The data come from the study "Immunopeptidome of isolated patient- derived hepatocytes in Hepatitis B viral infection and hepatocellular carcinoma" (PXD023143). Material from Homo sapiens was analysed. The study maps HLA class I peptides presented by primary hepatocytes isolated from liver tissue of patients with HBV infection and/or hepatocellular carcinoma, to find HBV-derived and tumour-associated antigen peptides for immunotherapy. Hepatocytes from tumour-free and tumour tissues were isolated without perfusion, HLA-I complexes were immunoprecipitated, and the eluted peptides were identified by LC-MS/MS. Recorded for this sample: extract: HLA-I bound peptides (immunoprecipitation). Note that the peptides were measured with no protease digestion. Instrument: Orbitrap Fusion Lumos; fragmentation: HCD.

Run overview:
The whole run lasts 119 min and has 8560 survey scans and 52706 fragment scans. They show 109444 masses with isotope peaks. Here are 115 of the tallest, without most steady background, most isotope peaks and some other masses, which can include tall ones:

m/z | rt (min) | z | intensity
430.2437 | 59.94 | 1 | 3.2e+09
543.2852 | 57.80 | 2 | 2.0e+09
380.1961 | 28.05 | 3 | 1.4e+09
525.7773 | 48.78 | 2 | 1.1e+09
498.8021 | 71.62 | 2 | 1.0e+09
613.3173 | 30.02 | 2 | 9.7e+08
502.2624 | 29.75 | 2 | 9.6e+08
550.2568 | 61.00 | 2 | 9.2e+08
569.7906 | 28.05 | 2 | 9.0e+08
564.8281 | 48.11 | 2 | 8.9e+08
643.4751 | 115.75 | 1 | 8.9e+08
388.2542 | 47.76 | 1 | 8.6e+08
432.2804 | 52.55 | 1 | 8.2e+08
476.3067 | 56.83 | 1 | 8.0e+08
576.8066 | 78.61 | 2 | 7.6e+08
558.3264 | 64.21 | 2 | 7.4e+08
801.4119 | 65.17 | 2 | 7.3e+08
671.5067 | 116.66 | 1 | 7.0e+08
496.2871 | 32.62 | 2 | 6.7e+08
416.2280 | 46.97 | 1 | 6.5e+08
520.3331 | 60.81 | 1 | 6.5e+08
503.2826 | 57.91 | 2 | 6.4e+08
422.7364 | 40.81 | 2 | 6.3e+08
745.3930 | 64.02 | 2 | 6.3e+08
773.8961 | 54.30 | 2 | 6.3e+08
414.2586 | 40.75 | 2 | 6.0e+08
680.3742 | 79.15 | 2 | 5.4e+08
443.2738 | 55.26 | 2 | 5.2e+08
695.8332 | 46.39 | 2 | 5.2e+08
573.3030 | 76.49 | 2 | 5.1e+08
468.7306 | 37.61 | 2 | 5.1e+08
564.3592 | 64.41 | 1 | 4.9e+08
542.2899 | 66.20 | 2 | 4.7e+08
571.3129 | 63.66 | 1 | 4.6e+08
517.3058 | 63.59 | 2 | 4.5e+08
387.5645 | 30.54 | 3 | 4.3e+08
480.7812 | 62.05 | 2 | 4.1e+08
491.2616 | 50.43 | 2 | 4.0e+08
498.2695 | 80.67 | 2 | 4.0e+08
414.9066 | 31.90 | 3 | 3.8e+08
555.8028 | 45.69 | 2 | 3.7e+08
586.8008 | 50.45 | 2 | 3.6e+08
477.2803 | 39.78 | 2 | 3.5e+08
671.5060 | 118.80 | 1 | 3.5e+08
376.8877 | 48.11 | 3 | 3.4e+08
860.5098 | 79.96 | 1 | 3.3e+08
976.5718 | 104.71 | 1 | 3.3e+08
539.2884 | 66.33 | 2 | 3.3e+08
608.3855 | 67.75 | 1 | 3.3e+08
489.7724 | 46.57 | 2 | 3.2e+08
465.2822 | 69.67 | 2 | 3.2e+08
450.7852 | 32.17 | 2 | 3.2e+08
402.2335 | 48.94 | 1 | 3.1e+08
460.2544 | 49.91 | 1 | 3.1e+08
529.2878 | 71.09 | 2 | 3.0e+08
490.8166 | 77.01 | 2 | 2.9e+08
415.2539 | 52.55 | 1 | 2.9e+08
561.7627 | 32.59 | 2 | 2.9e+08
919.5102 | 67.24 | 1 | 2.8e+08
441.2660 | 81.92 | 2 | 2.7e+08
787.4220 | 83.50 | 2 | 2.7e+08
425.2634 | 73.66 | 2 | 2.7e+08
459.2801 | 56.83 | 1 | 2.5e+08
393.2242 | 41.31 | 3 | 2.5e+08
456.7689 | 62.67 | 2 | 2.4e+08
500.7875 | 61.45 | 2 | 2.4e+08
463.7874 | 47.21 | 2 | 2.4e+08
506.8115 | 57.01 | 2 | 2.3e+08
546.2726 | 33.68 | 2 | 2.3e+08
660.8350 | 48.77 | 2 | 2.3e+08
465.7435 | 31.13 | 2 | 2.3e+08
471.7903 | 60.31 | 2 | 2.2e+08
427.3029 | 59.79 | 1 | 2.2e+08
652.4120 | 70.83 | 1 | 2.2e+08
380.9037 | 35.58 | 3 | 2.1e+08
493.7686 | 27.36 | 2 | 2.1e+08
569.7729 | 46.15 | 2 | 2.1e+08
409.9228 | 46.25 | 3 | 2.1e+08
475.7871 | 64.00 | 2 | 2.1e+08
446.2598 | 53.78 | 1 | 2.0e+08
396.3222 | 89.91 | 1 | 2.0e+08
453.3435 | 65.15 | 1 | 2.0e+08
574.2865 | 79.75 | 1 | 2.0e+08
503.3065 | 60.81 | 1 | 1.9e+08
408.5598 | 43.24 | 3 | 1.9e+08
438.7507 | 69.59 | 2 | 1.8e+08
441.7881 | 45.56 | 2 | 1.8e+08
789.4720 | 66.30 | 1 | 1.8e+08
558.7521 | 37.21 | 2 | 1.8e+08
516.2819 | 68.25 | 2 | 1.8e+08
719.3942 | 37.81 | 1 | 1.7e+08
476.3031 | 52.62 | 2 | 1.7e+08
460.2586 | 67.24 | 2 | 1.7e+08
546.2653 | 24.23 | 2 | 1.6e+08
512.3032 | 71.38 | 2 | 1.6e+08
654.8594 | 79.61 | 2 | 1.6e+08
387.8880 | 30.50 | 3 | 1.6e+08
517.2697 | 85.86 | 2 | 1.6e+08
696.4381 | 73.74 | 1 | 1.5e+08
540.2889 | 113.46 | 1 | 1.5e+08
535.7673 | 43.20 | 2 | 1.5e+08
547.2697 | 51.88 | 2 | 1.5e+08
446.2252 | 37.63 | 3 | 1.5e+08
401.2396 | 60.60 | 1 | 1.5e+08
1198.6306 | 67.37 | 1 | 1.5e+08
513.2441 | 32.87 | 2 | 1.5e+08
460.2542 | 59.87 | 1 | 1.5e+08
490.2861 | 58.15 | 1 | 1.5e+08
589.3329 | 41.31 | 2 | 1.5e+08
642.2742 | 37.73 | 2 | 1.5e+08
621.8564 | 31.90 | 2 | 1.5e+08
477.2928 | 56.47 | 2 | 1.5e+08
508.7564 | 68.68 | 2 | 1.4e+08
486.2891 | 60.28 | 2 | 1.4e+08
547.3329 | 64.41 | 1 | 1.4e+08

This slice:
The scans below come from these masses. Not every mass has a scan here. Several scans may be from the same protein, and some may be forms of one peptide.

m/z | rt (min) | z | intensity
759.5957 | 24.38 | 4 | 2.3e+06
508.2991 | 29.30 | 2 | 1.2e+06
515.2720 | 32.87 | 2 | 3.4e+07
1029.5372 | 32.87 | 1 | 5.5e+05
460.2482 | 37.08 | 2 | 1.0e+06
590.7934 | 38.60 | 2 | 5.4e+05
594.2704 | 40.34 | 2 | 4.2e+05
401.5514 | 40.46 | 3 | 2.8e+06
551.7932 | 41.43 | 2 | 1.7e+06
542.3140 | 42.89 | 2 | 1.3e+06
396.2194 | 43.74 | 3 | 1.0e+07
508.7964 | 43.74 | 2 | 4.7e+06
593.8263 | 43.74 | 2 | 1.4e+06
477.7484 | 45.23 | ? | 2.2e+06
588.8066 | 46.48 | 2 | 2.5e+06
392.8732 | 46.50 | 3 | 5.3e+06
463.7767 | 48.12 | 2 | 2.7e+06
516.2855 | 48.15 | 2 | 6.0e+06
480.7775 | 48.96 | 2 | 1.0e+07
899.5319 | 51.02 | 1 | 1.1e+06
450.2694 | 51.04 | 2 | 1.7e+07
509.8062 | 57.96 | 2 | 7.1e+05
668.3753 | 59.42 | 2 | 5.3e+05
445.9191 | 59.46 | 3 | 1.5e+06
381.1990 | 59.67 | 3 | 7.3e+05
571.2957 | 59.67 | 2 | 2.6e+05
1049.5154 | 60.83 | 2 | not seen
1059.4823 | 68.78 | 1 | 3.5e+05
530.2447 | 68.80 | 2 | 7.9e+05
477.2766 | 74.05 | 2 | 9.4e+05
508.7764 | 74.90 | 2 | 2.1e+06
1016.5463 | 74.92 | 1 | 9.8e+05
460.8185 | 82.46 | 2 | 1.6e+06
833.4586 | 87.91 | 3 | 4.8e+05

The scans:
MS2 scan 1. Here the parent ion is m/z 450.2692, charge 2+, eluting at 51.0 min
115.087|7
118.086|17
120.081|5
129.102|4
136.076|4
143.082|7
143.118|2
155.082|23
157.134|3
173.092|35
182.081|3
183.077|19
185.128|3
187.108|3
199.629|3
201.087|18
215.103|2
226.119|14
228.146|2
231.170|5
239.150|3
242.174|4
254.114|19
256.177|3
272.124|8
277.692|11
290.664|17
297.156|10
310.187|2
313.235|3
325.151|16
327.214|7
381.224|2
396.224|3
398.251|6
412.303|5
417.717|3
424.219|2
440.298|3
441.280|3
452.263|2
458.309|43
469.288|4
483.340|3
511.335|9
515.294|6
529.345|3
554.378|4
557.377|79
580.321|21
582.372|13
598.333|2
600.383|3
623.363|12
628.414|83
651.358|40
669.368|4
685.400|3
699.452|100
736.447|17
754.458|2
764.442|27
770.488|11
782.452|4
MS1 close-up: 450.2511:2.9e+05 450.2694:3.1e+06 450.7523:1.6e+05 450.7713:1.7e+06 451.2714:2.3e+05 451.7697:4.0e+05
Assigned peaks: 115.09 = internal AA-CO; 118.09 = y1; 143.08 = internal AA; 157.13 = internal AL-CO; 173.09 = a2; 183.08 = b2-H2O; 185.13 = internal AL; 201.09 = b2; 228.15 = internal RA; 231.17 = y2; 254.11 = b3-H2O; 256.18 = internal VR; 272.12 = b3; 290.66 = b6-H2O^2; 325.15 = b4-H2O; 327.21 = internal AVR; 398.25 = internal AAVR; 424.22 = b5-H2O; 440.30 = y4-H2O; 441.28 = y4-NH3; 458.31 = y4; 557.38 = y5; 580.32 = b6-H2O; 598.33 = b6; 628.41 = y6; 651.36 = b7-H2O; 669.37 = b7; 699.45 = y7; 754.46 = a8; 764.44 = b8-H2O; 770.49 = y8; 782.45 = b8
Likeliest peptide: EAAAVRALV
How sure: 0.99
Alternative assignments: none
Protein: Alpha-N-acetylglucosaminidase (NAGLU, P54802)

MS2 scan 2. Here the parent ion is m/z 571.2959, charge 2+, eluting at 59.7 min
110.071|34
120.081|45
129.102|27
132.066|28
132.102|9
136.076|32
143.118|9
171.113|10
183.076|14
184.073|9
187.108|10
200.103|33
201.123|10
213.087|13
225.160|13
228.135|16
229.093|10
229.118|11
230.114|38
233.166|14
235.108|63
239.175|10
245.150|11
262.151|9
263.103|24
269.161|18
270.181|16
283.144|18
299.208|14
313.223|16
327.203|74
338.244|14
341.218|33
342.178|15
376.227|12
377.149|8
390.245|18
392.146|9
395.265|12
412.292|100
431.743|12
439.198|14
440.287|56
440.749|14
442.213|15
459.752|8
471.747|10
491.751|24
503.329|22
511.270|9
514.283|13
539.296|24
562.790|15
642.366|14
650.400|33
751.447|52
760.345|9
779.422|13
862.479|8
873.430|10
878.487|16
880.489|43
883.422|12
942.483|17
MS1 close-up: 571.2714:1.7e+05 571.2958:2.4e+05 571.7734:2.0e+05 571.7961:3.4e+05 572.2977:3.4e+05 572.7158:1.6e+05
Assigned peaks: 110.07 = Imm-H; 132.10 = y1; 136.08 = Imm-Y; 183.08 = b2-NH3; 200.10 = b2; 269.16 = y2; 471.75 = y7^2; 511.27 = y4-H2O; 539.30 = parent-CH4SO^2; 642.37 = y5; 760.35 = b6; 779.42 = y6; 873.43 = b7; 878.49 = y7-CH4SO; 942.48 = y7
Likeliest peptide: AQYHLM(+15.99)LHI
How sure: 0.99
Alternative assignments: none
Protein: Eukaryotic translation initiation factor 2-alpha kinase 1 (EIF2AK1, Q9BQI3)

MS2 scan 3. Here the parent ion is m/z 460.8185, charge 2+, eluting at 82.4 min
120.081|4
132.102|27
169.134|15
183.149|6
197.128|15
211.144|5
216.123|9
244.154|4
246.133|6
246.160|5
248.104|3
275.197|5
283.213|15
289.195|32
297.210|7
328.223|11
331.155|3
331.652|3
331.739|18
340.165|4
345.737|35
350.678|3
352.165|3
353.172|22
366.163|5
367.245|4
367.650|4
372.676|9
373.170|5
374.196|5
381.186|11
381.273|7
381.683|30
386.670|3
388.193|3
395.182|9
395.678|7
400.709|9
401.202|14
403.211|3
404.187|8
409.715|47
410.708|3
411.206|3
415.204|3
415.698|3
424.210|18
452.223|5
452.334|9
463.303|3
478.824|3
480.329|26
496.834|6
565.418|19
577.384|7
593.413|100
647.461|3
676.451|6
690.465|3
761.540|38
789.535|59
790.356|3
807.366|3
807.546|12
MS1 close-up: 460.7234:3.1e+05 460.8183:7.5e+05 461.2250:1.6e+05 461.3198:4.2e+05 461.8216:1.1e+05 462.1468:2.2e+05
Assigned peaks: 132.10 = y1; 183.15 = a2; 211.14 = b2; 297.21 = b5^2; 328.22 = y3; 345.74 = b6^2; 367.25 = b3; 452.33 = a4; 463.30 = b4-NH3; 480.33 = b4; 565.42 = a5; 577.38 = internal PRLIP; 593.41 = b5; 676.45 = internal PRLIPV; 690.47 = b6; 761.54 = a7; 789.54 = b7; 807.55 = y7
Likeliest peptide: LPRLIPVL
How sure: 0.50
Alternative assignments: IPRLIPVI (0.50)
Leucine and isoleucine cannot be told apart here.
Protein: PACRG-like protein (PACRGL, Q8N7B6) (or a close relative)

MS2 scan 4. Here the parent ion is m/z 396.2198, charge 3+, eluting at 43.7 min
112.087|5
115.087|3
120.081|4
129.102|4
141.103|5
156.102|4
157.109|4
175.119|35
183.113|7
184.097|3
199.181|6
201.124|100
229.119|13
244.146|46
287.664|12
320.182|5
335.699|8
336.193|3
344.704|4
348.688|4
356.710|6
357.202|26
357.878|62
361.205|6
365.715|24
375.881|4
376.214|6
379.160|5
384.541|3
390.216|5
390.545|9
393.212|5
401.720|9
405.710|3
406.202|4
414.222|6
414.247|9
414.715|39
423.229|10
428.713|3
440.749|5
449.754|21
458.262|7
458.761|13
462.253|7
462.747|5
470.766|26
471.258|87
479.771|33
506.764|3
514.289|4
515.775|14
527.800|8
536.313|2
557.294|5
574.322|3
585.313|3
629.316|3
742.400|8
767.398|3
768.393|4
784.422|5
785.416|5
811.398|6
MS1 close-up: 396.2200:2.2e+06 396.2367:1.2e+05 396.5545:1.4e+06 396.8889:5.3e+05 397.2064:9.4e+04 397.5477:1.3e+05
Assigned peaks: 112.09 = Imm-R-NH3; 157.11 = y1-H2O; 175.12 = y1; 201.12 = a2; 229.12 = b2; 287.66 = y4^2; 320.18 = y7^3; 357.20 = y5-NH3^2; 357.88 = y8^3; 365.72 = y5^2; 390.22 = parent-H2O^3; 390.55 = parent-NH3^3; 414.22 = y6-H2O^2; 414.72 = y6-NH3^2; 423.23 = y6^2; 470.77 = y7-H2O^2; 471.26 = y7-NH3^2; 479.77 = y7^2; 527.80 = y8-NH3^2; 536.31 = y8^2; 557.29 = y4-NH3; 574.32 = y4
Likeliest peptide: DLIDRGWRR
How sure: 0.99
Alternative assignments: none
Protein: Arginyl-tRNA--protein transferase 1 (ATE1, O95260)

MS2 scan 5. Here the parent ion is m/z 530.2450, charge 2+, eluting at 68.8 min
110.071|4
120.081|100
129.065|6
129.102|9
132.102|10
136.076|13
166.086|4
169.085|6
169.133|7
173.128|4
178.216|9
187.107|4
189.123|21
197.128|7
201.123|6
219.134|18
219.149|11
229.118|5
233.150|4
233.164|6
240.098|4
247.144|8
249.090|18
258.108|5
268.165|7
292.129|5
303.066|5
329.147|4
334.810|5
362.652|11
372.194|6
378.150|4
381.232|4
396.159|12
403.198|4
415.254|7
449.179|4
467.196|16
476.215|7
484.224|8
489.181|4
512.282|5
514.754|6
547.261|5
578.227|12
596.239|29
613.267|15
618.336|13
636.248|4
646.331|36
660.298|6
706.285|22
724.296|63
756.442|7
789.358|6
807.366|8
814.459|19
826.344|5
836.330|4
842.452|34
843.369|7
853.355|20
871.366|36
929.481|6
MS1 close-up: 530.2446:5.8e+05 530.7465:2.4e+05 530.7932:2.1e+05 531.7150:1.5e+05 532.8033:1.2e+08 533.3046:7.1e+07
Assigned peaks: 120.08 = Imm-F; 189.12 = y2; 219.15 = internal FV-CO; 240.10 = internal EQ-H2O; 247.14 = internal FV; 249.09 = b2; 258.11 = internal EQ; 329.15 = internal AEQ; 378.15 = b3-H2O; 396.16 = b3; 403.20 = b4-CH4SO; 467.20 = b4; 476.22 = internal FAEQ; 578.23 = b5-H2O; 596.24 = b5; 660.30 = b6-CH4SO; 706.29 = b6-H2O; 724.30 = b6; 807.37 = b7-CH4SO; 843.37 = a7; 853.36 = b7-H2O; 871.37 = b7
Likeliest peptide: M(+15.99)TFAEQFVA
How sure: 0.98
Alternative assignments: none
Protein: 11-beta-hydroxysteroid dehydrogenase 1 (HSD11B1, P28845)

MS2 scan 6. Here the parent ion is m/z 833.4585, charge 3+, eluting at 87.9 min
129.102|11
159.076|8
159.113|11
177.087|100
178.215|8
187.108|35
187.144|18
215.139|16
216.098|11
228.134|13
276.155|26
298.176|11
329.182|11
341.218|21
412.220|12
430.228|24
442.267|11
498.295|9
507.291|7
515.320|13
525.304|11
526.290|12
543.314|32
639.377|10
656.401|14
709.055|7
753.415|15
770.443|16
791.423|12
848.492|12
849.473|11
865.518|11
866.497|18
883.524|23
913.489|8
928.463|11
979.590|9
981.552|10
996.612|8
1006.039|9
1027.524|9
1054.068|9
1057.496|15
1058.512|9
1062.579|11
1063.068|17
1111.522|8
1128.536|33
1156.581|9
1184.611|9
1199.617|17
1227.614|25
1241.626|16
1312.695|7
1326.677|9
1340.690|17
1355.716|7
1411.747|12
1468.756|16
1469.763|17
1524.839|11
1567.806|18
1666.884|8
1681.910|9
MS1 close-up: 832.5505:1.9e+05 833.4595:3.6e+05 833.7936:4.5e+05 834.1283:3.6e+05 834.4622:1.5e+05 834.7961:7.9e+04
Assigned peaks: 159.08 = y2-H2O; 159.11 = internal VS-CO; 177.09 = y2; 187.11 = internal VS; 187.14 = a2; 215.14 = b2; 216.10 = internal TN; 228.13 = internal NL; 276.16 = y3; 298.18 = b3-H2O; 329.18 = internal TNL; 341.22 = internal NLI; 412.22 = b4-H2O; 430.23 = b4; 442.27 = internal TNLI; 515.32 = a5; 525.30 = b5-H2O; 526.29 = b5-NH3; 543.31 = b5; 639.38 = b6-NH3; 656.40 = b6; 753.42 = b7-NH3; 770.44 = b7; 865.52 = b8-H2O; 866.50 = b8-NH3; 883.52 = b8; 979.59 = b9-NH3; 996.61 = b9; 1054.07 = b20-NH3^2; 1062.58 = b20^2
Likeliest peptide: LTTNLINLLAENGRLSNTQGVVSA
How sure: 0.90
Alternative assignments: none
Protein: ATP synthase peripheral stalk subunit OSCP, mitochondrial (ATP5PO, P48047)

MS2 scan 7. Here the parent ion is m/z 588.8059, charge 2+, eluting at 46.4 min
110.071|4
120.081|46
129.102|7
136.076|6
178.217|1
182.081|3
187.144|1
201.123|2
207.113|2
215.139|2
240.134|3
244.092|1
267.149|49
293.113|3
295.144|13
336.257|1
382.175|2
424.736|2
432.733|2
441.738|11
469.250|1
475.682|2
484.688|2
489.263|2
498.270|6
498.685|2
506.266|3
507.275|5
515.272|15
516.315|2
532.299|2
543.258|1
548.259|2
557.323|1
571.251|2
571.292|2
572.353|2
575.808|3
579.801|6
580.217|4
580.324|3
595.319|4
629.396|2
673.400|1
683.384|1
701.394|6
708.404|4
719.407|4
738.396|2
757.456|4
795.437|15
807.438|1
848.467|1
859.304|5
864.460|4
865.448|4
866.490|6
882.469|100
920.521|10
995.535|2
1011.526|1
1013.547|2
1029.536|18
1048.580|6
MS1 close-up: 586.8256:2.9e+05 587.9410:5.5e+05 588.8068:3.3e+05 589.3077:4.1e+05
Assigned peaks: 120.08 = Imm-F; 136.08 = Imm-Y; 182.08 = y1; 201.12 = internal SI; 267.15 = a2; 293.11 = y2-H2O; 295.14 = b2; 382.18 = b3; 432.73 = y7-H2O^2; 441.74 = y7^2; 489.26 = b8-H2O^2; 498.27 = b8^2; 506.27 = y8-H2O^2; 515.27 = y8^2; 579.80 = parent-H2O^2; 595.32 = y4; 708.40 = y5; 738.40 = b6; 795.44 = y6; 864.46 = y7-H2O; 865.45 = y7-NH3; 866.49 = b7; 882.47 = y7; 995.54 = b8; 1011.53 = y8-H2O; 1029.54 = y8
Likeliest peptide: FFSSIRKEY
How sure: 0.99
Alternative assignments: none
Protein: 11-beta-hydroxysteroid dehydrogenase 1 (HSD11B1, P28845)
Probable co-eluting peptide: KQYQIVERI, 2+, precursor 588.84. Ions: 516.32 = y4; 629.40 = y5; 757.46 = y6; 920.52 = y7; 1048.58 = y8

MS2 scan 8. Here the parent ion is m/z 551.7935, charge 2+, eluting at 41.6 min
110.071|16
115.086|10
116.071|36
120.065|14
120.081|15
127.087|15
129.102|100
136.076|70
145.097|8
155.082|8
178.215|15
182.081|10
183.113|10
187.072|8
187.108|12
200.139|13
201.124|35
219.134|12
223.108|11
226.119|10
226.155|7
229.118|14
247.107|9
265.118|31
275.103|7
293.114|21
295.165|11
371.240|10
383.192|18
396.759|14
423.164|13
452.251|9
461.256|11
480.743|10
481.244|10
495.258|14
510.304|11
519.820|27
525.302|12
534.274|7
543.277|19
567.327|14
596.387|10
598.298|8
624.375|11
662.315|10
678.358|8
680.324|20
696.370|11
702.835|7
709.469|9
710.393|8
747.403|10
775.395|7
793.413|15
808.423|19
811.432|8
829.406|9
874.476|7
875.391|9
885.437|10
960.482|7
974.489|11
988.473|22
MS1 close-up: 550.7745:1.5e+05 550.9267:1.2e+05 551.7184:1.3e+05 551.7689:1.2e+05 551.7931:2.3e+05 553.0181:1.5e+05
Assigned peaks: 136.08 = Imm-Y; 182.08 = y1; 183.11 = b2-NH3; 200.14 = b2; 295.17 = y2; 452.25 = b8-H2O^2; 461.26 = b8^2; 543.28 = parent-NH3^2; 662.32 = b6-H2O; 680.32 = b6; 808.42 = b7; 885.44 = y7-H2O; 974.49 = y8
Likeliest peptide: KATDTYKLY
How sure: 0.99
Alternative assignments: none
Protein: F-BAR domain only protein 2 (FCHO2, Q0JRZ9)

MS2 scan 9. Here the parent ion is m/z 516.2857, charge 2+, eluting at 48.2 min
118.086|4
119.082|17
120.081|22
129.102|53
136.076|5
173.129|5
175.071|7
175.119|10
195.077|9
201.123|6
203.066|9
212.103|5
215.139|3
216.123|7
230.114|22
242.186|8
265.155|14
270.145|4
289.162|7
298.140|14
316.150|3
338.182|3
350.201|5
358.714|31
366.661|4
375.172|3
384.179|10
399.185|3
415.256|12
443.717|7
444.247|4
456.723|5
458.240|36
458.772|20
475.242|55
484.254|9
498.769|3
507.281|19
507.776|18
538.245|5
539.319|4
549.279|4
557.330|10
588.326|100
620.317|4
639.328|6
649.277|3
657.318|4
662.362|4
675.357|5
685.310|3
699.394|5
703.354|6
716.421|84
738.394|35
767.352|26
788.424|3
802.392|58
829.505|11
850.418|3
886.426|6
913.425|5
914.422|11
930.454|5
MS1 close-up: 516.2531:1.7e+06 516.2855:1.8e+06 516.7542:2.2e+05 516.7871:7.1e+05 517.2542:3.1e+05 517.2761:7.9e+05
Assigned peaks: 173.13 = internal SI-CO; 175.07 = a2; 175.12 = y1; 201.12 = internal SI; 203.07 = b2; 242.19 = internal IK; 289.16 = y2; 298.14 = b3-H2O; 316.15 = b3; 350.20 = y5-NH3^2; 358.71 = y5^2; 415.26 = y6^2; 444.25 = b4; 458.77 = y7^2; 475.24 = y3; 507.28 = parent-H2O^2; 507.78 = parent-NH3^2; 539.32 = b5-H2O; 557.33 = b5; 588.33 = y4; 699.39 = y5-NH3; 716.42 = y5; 829.51 = y6
Likeliest peptide: DSIKIWNR
How sure: 0.99
Alternative assignments: none
Protein: WD repeat-containing protein 3 (WDR3, Q9UNX4)
Probable co-eluting peptide: TQYRAM(+15.99)FV, 2+, precursor 516.25. Ions: 118.09 = y1; 230.11 = b2; 265.16 = y2; 549.28 = b4; 620.32 = b5; 639.33 = y5; 767.35 = b6; 802.39 = y6; 914.42 = b7; 930.45 = y7

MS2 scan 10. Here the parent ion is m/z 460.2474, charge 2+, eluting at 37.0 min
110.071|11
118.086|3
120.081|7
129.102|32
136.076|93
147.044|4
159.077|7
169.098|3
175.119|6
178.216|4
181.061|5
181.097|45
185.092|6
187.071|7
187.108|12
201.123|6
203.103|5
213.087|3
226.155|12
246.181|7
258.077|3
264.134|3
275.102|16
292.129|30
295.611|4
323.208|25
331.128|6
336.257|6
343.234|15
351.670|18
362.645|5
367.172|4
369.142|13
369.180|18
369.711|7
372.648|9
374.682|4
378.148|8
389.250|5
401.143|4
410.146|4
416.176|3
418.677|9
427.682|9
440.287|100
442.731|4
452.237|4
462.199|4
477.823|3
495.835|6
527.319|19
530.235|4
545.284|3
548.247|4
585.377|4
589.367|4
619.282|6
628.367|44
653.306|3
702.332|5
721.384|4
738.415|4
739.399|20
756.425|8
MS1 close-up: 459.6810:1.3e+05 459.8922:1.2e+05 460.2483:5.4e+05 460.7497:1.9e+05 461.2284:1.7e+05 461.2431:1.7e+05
Assigned peaks: 118.09 = y1; 136.08 = Imm-Y; 185.09 = internal SP; 226.16 = internal PK; 246.18 = y2; 264.13 = a2; 275.10 = b2-NH3; 292.13 = b2; 323.21 = internal PPK; 343.23 = y3; 369.71 = y7-H2O^2; 440.29 = y4; 462.20 = b4-H2O; 527.32 = y5; 628.37 = y6; 738.42 = y7-H2O; 739.40 = y7-NH3; 756.43 = y7
Likeliest peptide: YQTSPPKV
How sure: 0.99
Alternative assignments: none
Protein: Microtubule-actin cross-linking factor 1, isoforms 1/2/3/4/5 (MACF1, Q9UPN3)

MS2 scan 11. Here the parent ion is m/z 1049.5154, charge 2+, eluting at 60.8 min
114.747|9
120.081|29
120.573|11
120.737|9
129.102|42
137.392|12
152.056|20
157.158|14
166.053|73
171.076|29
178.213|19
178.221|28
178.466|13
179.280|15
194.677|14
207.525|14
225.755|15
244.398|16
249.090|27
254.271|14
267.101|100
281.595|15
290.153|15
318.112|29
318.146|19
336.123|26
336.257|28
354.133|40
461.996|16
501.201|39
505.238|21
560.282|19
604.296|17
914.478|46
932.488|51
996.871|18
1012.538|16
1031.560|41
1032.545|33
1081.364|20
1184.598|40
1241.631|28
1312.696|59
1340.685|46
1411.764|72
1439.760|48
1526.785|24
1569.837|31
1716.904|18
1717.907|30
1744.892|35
Assigned peaks: 120.08 = Imm-F; 166.05 = y1; 249.09 = y2-H2O; 267.10 = y2; 336.12 = y3-H2O; 354.13 = y3; 501.20 = y4; 1184.60 = b11; 1241.63 = b12; 1312.70 = a13; 1340.69 = b13; 1411.76 = a14; 1439.76 = b14; 1526.79 = b15; 1716.90 = a17; 1717.91 = a17+i; 1744.89 = b17
Likeliest peptide: LAENGRLSNTQGVVSAFSTM(+15.99)
How sure: 0.90
Alternative assignments: none
Protein: ATP synthase peripheral stalk subunit OSCP, mitochondrial (ATP5PO, P48047)

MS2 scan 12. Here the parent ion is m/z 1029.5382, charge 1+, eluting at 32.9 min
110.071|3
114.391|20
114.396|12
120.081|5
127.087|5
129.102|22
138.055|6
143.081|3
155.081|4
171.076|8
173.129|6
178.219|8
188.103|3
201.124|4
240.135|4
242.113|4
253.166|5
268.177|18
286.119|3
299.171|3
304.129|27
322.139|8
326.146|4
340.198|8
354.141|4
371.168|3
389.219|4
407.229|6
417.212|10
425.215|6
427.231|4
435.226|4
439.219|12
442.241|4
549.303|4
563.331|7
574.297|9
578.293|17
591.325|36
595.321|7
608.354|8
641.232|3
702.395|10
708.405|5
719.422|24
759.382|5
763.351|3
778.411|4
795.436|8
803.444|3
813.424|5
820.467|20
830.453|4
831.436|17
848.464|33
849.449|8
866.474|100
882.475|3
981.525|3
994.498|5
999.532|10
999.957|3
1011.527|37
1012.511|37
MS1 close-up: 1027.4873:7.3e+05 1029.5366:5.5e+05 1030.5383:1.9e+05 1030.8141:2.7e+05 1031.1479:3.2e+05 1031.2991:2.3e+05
Compared with scan 7, the neutral mass is about 147.07 Da lighter. Shared peaks include scan 7's y4, y5, y6 and y7. Moved by the same mass: that scan's b6 to 591.33 (b5 here), b7 to 719.42 (b6 here), b8 to 848.46 (b7 here).
Assigned peaks: 120.08 = Imm-F; 173.13 = internal SI-CO; 201.12 = internal SI; 322.14 = b3; 407.23 = a4; 417.21 = b4-H2O; 435.23 = b4; 439.22 = y3; 563.33 = a5; 574.30 = b5-NH3; 578.29 = y4-NH3; 591.33 = b5; 595.32 = y4; 702.40 = b6-NH3; 708.41 = y5; 719.42 = b6; 778.41 = y6-NH3; 795.44 = y6; 820.47 = a7; 830.45 = b7-H2O; 831.44 = b7-NH3; 848.46 = b7; 882.48 = y7; 1011.53 = parent-H2O; 1012.51 = parent-NH3
Likeliest peptide: FSSIRKEY
How sure: 0.99
Alternative assignments: none
Protein: 11-beta-hydroxysteroid dehydrogenase 1 (HSD11B1, P28845)

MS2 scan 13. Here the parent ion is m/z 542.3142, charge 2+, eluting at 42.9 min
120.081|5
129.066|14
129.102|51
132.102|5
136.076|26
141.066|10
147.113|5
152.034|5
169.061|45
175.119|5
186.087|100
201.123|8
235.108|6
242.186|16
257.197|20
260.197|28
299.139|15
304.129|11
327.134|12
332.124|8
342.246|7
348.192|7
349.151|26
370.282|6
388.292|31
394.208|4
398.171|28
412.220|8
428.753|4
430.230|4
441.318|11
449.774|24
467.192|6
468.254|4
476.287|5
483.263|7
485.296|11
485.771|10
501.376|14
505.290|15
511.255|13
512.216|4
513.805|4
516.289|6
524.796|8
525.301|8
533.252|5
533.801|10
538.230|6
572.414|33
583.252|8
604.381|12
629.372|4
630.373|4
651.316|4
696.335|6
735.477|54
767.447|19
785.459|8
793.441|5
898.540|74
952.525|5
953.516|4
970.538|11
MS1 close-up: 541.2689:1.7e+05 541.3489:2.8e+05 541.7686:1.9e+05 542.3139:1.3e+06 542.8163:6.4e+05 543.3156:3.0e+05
Assigned peaks: 132.10 = y1; 136.08 = Imm-Y; 169.06 = b2-NH3; 186.09 = b2; 235.11 = internal YA; 242.19 = y2-H2O; 257.20 = internal KK; 260.20 = y2; 299.14 = internal YY-CO; 327.13 = internal YY; 332.12 = b3-NH3; 348.19 = internal YAI; 349.15 = b3; 370.28 = y3-H2O; 388.29 = y3; 398.17 = internal YYA; 441.32 = internal AIKK; 449.77 = y7^2; 468.25 = b8-NH3^2; 476.29 = internal YAIK; 501.38 = y4; 505.29 = y8-NH3^2; 511.26 = internal YYAI; 512.22 = b4; 513.81 = y8^2; 533.80 = parent-NH3^2; 572.41 = y5; 583.25 = b5; 696.34 = b6; 735.48 = y6; 898.54 = y7; 952.53 = b8
Likeliest peptide: GQYYAIKKI
How sure: 0.99
Alternative assignments: none
Protein: Eukaryotic translation initiation factor 2-alpha kinase 1 (EIF2AK1, Q9BQI3)

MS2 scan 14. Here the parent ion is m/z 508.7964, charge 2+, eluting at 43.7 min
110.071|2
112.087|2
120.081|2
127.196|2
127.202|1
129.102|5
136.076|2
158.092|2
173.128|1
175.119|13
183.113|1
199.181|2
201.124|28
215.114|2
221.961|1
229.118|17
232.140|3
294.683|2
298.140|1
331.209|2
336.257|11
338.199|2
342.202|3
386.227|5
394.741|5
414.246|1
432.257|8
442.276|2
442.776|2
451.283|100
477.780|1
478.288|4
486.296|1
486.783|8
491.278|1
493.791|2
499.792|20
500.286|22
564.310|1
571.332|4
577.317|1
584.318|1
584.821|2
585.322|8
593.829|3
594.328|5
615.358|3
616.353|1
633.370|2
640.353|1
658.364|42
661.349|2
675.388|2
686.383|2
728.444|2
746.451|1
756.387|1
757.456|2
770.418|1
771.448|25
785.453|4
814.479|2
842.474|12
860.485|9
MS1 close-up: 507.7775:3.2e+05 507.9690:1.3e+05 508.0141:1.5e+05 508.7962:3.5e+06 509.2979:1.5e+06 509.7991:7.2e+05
Assigned peaks: 112.09 = Imm-R-NH3; 158.09 = y1-NH3; 175.12 = y1; 201.12 = a2; 215.11 = y2-NH3; 229.12 = b2; 232.14 = y2; 294.68 = y5^2; 331.21 = y3; 338.20 = y6^2; 342.20 = b3; 386.23 = y7-NH3^2; 394.74 = y7^2; 414.25 = y4-H2O; 432.26 = y4; 442.28 = y8-H2O^2; 442.78 = y8-H2O^2+i; 451.28 = y8^2; 499.79 = parent-H2O^2; 500.29 = parent-NH3^2; 571.33 = y5-NH3; 658.36 = y6-NH3; 675.39 = y6; 686.38 = b6; 757.46 = a7; 771.45 = y7-NH3; 785.45 = b7; 814.48 = a8; 842.47 = b8
Likeliest peptide: DLISRTVGR
How sure: 0.99
Alternative assignments: none
Protein: LHFPL tetraspan subfamily member 6 protein (LHFPL6, Q9Y693)

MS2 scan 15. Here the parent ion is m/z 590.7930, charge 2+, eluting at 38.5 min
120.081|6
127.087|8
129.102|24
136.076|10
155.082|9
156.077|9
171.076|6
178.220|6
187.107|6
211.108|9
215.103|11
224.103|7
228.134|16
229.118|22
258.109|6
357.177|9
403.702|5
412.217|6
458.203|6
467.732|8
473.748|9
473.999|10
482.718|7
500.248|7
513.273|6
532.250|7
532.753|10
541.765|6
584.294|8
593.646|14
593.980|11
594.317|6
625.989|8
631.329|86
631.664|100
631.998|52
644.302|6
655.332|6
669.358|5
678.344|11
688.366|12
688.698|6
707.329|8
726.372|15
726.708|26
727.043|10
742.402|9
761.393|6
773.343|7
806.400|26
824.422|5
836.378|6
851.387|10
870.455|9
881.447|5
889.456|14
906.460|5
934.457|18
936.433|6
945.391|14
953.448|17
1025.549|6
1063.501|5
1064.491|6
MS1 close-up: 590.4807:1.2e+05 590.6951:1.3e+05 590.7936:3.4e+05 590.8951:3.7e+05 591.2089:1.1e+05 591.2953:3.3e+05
Assigned peaks: 120.08 = Imm-F; 211.11 = b2-NH3; 228.13 = b2; 229.12 = y2-H2O; 357.18 = y3-H2O; 403.70 = b6^2; 467.73 = b7^2; 532.25 = b8^2; 532.75 = b8^2+i; 678.34 = b5; 742.40 = b6-CH4SO; 806.40 = b6; 870.46 = b7-CH4SO; 889.46 = y7-CH4SO; 906.46 = a7; 934.46 = b7; 936.43 = y7-NH3; 953.45 = y7; 1063.50 = b8; 1064.49 = y8-NH3
Likeliest peptide: VQM(+15.99)RFQQEV
How sure: 0.99
Alternative assignments: none
Protein: DENN domain-containing protein 2D (DENND2D, Q9H6A0)

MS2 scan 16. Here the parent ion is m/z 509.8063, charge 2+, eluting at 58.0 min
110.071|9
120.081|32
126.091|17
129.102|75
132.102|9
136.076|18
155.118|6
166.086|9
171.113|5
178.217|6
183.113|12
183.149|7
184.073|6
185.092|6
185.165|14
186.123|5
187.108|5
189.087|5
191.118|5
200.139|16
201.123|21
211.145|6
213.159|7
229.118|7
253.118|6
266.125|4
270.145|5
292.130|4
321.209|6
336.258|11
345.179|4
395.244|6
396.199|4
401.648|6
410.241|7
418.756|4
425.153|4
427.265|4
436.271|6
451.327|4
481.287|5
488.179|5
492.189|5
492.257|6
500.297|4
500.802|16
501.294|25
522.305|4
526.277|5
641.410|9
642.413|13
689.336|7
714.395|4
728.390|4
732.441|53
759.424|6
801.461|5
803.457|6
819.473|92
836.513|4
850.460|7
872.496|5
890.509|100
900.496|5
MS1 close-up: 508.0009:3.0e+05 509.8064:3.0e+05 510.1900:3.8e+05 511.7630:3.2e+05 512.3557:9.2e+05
Assigned peaks: 120.08 = Imm-F; 166.09 = y1; 183.11 = b2-NH3; 183.15 = internal PL-CO; 185.09 = internal SP; 200.14 = b2; 201.12 = internal LS; 211.15 = internal PL; 253.12 = y2; 270.15 = b3-NH3; 410.24 = y7^2; 418.76 = b8-NH3^2; 427.27 = b8^2; 500.80 = parent-H2O^2; 501.29 = parent-NH3^2; 522.31 = y4; 732.44 = y6; 801.46 = y7-H2O; 819.47 = y7; 872.50 = y8-H2O; 890.51 = y8
Likeliest peptide: KASPLRLSF
How sure: 0.99
Alternative assignments: none
Protein: Caspase recruitment domain-containing protein 14 (CARD14, Q9BXL6)

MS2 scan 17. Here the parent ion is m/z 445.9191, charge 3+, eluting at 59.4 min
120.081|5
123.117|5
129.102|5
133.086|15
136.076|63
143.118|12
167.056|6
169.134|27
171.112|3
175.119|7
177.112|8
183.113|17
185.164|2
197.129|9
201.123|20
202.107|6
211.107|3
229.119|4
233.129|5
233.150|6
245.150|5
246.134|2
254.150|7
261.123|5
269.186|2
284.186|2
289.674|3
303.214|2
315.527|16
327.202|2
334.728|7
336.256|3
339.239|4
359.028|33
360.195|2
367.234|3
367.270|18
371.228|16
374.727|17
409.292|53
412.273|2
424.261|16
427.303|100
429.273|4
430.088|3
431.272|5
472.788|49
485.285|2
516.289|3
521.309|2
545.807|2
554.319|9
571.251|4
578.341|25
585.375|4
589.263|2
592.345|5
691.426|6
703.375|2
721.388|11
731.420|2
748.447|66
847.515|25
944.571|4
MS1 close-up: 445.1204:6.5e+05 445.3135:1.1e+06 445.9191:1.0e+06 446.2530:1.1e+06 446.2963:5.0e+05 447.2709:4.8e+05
Assigned peaks: 120.08 = Imm-F; 136.08 = Imm-Y; 143.12 = internal GI-CO; 169.13 = internal PV-CO; 171.11 = internal GI; 175.12 = y1; 197.13 = internal PV; 201.12 = a2; 211.11 = b2-H2O; 229.12 = b2; 233.13 = internal YP-CO; 254.15 = internal PVG; 261.12 = internal YP; 289.67 = y4^2; 303.21 = y2; 315.53 = y8^3; 360.20 = internal VYP; 367.23 = internal PVGI; 374.73 = y6^2; 424.26 = y7^2; 431.27 = y3; 472.79 = y8^2; 545.81 = y9-NH3^2; 554.32 = y9^2; 578.34 = y4; 691.43 = y5; 731.42 = y6-NH3; 748.45 = y6; 847.52 = y7; 944.57 = y8
Likeliest peptide: EVYPVGIFQKR
How sure: 0.99
Alternative assignments: none
Protein: Mitotic spindle assembly checkpoint protein MAD2B (MAD2L2, Q9UI95)

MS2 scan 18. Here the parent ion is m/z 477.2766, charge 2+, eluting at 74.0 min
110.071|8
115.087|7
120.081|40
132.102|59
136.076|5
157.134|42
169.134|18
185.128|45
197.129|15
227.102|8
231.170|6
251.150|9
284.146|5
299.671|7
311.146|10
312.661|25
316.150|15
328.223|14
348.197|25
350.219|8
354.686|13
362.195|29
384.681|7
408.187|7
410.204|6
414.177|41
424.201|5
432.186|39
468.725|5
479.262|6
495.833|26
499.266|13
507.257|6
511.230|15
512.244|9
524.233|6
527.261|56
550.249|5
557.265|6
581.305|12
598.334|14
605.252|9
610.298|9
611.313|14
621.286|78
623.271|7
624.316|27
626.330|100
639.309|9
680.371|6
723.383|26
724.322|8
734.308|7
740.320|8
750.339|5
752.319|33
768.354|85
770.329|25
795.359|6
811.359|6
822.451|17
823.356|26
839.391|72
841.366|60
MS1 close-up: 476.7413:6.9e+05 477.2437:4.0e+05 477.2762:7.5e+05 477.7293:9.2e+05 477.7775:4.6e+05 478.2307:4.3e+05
Assigned peaks: 110.07 = Imm-H; 120.08 = Imm-F; 132.10 = y1; 231.17 = y2; 328.22 = y3; 350.22 = internal HLV; 362.20 = b6^2; 414.18 = b3; 479.26 = internal EHLV; 499.27 = a4; 527.26 = b4; 598.33 = a5; 626.33 = b5; 723.38 = b6; 822.45 = b7
Likeliest peptide: FEHLVPVI
How sure: 0.98
Alternative assignments: none
Protein: Centrosomal protein of 70 kDa (CEP70, Q8NHQ1)

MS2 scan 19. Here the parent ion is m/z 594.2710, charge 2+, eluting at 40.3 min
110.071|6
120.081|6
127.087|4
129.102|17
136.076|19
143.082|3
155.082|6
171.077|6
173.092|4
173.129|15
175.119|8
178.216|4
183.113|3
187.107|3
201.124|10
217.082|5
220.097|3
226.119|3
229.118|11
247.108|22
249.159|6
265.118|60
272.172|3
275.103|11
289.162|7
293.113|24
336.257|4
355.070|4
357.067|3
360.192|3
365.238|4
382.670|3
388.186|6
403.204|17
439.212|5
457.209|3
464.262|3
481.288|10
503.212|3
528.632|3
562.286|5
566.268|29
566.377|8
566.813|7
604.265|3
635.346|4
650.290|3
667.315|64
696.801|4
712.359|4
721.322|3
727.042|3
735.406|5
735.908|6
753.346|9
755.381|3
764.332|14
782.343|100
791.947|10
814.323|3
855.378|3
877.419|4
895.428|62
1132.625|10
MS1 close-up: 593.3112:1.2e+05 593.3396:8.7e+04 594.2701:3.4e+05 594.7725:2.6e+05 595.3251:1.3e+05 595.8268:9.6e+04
Assigned peaks: 136.08 = Imm-Y; 175.12 = y1; 201.12 = internal LD-CO; 217.08 = internal DT; 229.12 = internal LD; 265.12 = a2; 275.10 = b2-H2O; 289.16 = y2; 293.11 = b2; 382.67 = y6-H2O^2; 388.19 = b3-H2O; 403.20 = y3; 439.21 = y7-H2O^2; 503.21 = b4-H2O; 566.27 = y4; 604.27 = b5-H2O; 650.29 = y5-NH3; 667.32 = y5; 764.33 = y6-H2O; 782.34 = y6; 877.42 = y7-H2O; 895.43 = y7
Likeliest peptide: EYLDTYNNR
How sure: 0.99
Alternative assignments: none
Protein: Protein furry homolog (FRY, Q5TBA9)

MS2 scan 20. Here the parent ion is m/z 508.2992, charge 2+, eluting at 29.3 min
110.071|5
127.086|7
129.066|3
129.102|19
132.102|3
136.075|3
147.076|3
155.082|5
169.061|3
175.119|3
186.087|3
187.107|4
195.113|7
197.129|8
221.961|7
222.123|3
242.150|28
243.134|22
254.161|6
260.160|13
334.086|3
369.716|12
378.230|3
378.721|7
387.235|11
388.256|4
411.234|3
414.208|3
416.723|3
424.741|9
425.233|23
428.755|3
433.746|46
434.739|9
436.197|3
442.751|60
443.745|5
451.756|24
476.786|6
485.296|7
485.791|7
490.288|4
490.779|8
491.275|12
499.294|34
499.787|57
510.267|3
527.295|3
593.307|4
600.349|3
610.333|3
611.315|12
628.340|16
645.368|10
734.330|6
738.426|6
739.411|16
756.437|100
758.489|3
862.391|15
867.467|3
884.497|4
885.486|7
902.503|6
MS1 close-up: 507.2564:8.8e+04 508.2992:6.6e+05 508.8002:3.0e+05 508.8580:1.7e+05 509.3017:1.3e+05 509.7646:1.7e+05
Assigned peaks: 132.10 = y1; 242.15 = y2-H2O; 243.13 = y2-NH3; 260.16 = y2; 369.72 = b6-H2O^2; 378.72 = b6^2; 388.26 = y3; 414.21 = b3; 433.75 = b7-H2O^2; 442.75 = b7^2; 499.29 = parent-H2O^2; 499.79 = parent-NH3^2; 510.27 = b4-NH3; 527.30 = b4; 600.35 = a5; 610.33 = b5-H2O; 611.32 = b5-NH3; 628.34 = b5; 738.43 = b6-H2O; 739.41 = b6-NH3; 756.44 = b6; 758.49 = y6; 867.47 = b7-NH3; 884.50 = b7
Likeliest peptide: QERLTKQI
How sure: 0.99
Alternative assignments: none
Protein: GTP cyclohydrolase 1 (GCH1, P30793)

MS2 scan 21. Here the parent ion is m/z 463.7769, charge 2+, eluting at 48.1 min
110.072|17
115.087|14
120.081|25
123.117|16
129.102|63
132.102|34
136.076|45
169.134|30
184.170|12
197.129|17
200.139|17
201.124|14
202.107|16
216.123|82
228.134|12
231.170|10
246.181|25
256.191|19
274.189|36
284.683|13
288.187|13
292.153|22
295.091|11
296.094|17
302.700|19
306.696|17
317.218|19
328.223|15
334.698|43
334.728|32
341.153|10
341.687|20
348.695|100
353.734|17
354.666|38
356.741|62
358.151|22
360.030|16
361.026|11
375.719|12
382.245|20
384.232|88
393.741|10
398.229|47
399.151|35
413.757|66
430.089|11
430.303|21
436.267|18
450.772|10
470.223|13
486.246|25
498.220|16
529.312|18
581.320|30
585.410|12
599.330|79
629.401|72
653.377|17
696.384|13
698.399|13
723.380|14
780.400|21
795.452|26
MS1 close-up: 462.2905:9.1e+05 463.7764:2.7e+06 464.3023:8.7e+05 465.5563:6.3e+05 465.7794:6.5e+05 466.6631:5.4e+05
Assigned peaks: 110.07 = Imm-H; 132.10 = y1; 136.08 = Imm-Y; 231.17 = y2; 328.22 = y3; 348.70 = b6^2; 353.73 = y6^2; 358.15 = b3; 382.25 = y7^2; 398.23 = b7^2; 436.27 = internal GHKL; 486.25 = b4; 581.32 = b5-H2O; 599.33 = b5; 696.38 = b6; 795.45 = b7
Likeliest peptide: YGHKLPVI
How sure: 0.99
Alternative assignments: none
Protein: WD repeat-containing protein 3 (WDR3, Q9UNX4)

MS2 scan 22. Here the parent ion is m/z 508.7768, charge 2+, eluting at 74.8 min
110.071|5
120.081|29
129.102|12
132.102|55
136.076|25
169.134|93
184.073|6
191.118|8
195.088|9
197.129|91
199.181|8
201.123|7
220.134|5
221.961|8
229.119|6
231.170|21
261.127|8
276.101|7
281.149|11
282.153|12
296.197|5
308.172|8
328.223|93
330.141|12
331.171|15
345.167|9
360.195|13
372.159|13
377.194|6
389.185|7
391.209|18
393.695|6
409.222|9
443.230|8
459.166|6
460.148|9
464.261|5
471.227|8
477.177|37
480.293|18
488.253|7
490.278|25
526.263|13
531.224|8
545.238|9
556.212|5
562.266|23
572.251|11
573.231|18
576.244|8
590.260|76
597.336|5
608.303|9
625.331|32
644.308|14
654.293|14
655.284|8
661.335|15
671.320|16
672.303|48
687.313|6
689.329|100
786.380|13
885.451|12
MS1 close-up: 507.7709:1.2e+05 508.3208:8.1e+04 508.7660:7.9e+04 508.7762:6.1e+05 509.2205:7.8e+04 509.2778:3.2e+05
Assigned peaks: 132.10 = y1; 169.13 = internal VP-CO; 184.07 = b2-H2O; 197.13 = internal VP; 231.17 = y2; 261.13 = internal M(+15.99)L; 276.10 = internal QM(+15.99); 296.20 = internal VPV; 328.22 = y3; 330.14 = b3; 360.20 = internal M(+15.99)LV; 389.19 = internal QM(+15.99)L; 459.17 = b4-H2O; 460.15 = b4-NH3; 477.18 = b4; 488.25 = internal QM(+15.99)LV; 526.26 = b5-CH4SO; 562.27 = a5; 572.25 = b5-H2O; 573.23 = b5-NH3; 590.26 = b5; 625.33 = b6-CH4SO; 661.34 = a6; 671.32 = b6-H2O; 672.30 = b6-NH3; 689.33 = b6; 786.38 = b7; 885.45 = b8
Likeliest peptide: SNQM(+15.99)LVPVI
How sure: 0.95
Alternative assignments: none
Protein: WD repeat-containing protein 3 (WDR3, Q9UNX4)

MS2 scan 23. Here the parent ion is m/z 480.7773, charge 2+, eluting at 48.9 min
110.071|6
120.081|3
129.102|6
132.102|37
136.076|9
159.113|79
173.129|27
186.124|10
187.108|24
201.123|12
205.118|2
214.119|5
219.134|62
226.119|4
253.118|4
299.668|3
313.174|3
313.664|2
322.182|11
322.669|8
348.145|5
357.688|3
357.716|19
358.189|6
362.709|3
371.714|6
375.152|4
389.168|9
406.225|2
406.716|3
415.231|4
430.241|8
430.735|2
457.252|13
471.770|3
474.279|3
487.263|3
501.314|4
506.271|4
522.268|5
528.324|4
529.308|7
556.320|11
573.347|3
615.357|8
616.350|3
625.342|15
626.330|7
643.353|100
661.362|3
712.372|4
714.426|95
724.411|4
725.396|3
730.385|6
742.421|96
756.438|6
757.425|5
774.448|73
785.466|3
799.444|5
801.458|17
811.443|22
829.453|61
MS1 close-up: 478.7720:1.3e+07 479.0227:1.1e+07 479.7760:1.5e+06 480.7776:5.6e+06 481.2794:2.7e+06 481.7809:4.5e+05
Assigned peaks: 132.10 = y1; 159.11 = a2; 186.12 = internal VN-CO; 187.11 = b2; 201.12 = y2-H2O; 214.12 = internal VN; 219.13 = y2; 313.17 = b6-H2O^2; 313.66 = b6-NH3^2; 322.18 = b6^2; 362.71 = b7-H2O^2; 371.71 = b7^2; 406.23 = b8-H2O^2; 406.72 = b8-NH3^2; 415.23 = b8^2; 430.24 = b4; 457.25 = internal SRVN; 471.77 = parent-H2O^2; 501.31 = a5; 529.31 = b5; 615.36 = a6; 625.34 = b6-H2O; 626.33 = b6-NH3; 643.35 = b6; 714.43 = a7; 724.41 = b7-H2O; 725.40 = b7-NH3; 742.42 = b7; 756.44 = y7-H2O; 757.43 = y7-NH3; 774.45 = y7; 801.46 = a8; 811.44 = b8-H2O; 829.45 = b8
Likeliest peptide: SVSRVNVSI
How sure: 0.99
Alternative assignments: none
Protein: 11-beta-hydroxysteroid dehydrogenase 1 (HSD11B1, P28845)

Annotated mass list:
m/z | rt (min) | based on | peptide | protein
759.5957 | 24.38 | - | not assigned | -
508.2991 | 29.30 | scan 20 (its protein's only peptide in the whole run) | QERLTKQI | GCH1 (rests on one peptide)
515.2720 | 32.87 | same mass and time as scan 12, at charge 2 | FSSIRKEY | HSD11B1
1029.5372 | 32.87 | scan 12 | FSSIRKEY | HSD11B1
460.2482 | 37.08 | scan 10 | YQTSPPKV | MACF1
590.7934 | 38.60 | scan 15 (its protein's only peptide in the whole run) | VQM(+15.99)RFQQEV | DENND2D (rests on one peptide)
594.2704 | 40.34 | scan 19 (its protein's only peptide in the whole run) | EYLDTYNNR | FRY (rests on one peptide)
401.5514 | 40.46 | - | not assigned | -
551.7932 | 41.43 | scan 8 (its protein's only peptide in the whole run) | KATDTYKLY | FCHO2 (rests on one peptide)
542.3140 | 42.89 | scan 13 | GQYYAIKKI | EIF2AK1
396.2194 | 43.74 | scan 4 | DLIDRGWRR | ATE1
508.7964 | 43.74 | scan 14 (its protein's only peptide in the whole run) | DLISRTVGR | LHFPL6 (rests on one peptide)
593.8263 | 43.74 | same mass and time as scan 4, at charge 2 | DLIDRGWRR | ATE1
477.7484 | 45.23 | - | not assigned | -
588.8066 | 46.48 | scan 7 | FFSSIRKEY | HSD11B1
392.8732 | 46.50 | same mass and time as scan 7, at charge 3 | FFSSIRKEY | HSD11B1
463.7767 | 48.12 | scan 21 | YGHKLPVI | WDR3
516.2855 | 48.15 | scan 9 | DSIKIWNR | WDR3
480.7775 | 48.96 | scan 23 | SVSRVNVSI | HSD11B1
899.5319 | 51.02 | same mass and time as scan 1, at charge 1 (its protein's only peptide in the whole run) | EAAAVRALV | NAGLU (rests on one peptide)
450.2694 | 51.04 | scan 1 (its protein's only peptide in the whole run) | EAAAVRALV | NAGLU (rests on one peptide)
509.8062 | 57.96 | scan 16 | KASPLRLSF | CARD14
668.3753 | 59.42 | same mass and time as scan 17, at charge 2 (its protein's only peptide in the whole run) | EVYPVGIFQKR | MAD2L2 (rests on one peptide)
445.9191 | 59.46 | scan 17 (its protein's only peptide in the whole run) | EVYPVGIFQKR | MAD2L2 (rests on one peptide)
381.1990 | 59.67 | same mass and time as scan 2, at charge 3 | AQYHLM(+15.99)LHI | EIF2AK1
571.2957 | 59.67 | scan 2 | AQYHLM(+15.99)LHI | EIF2AK1
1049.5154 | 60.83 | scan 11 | LAENGRLSNTQGVVSAFSTM(+15.99) | ATP5PO
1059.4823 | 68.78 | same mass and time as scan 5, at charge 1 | M(+15.99)TFAEQFVA | HSD11B1
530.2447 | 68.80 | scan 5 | M(+15.99)TFAEQFVA | HSD11B1
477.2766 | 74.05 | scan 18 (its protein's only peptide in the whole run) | FEHLVPVI | CEP70 (rests on one peptide)
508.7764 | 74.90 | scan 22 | SNQM(+15.99)LVPVI | WDR3
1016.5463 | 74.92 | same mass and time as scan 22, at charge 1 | SNQM(+15.99)LVPVI | WDR3
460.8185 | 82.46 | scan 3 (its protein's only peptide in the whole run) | LPRLIPVL (I or L uncertain) | PACRGL (or a close relative) (rests on one peptide)
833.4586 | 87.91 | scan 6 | LTTNLINLLAENGRLSNTQGVVSA | ATP5PO

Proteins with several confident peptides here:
- Scans 2 and 13: 2 peptides of Eukaryotic translation initiation factor 2-alpha kinase 1 (EIF2AK1, Q9BQI3). These scans cover residues 190-198 and 374-382 of its 630 residues.
- Scans 5, 7, 12 and 23: 4 peptides of 11-beta-hydroxysteroid dehydrogenase 1 (HSD11B1, P28845). These scans cover residues 96-104 and 193-210 of its 292 residues.
- Scans 6 and 11: 2 peptides of ATP synthase peripheral stalk subunit OSCP, mitochondrial (ATP5PO, P48047). These scans cover residues 104-131 of its 213 residues.
- Scans 9, 21 and 22: 3 peptides of WD repeat-containing protein 3 (WDR3, Q9UNX4). These scans cover residues 436-443, 588-595 and 869-877 of its 943 residues.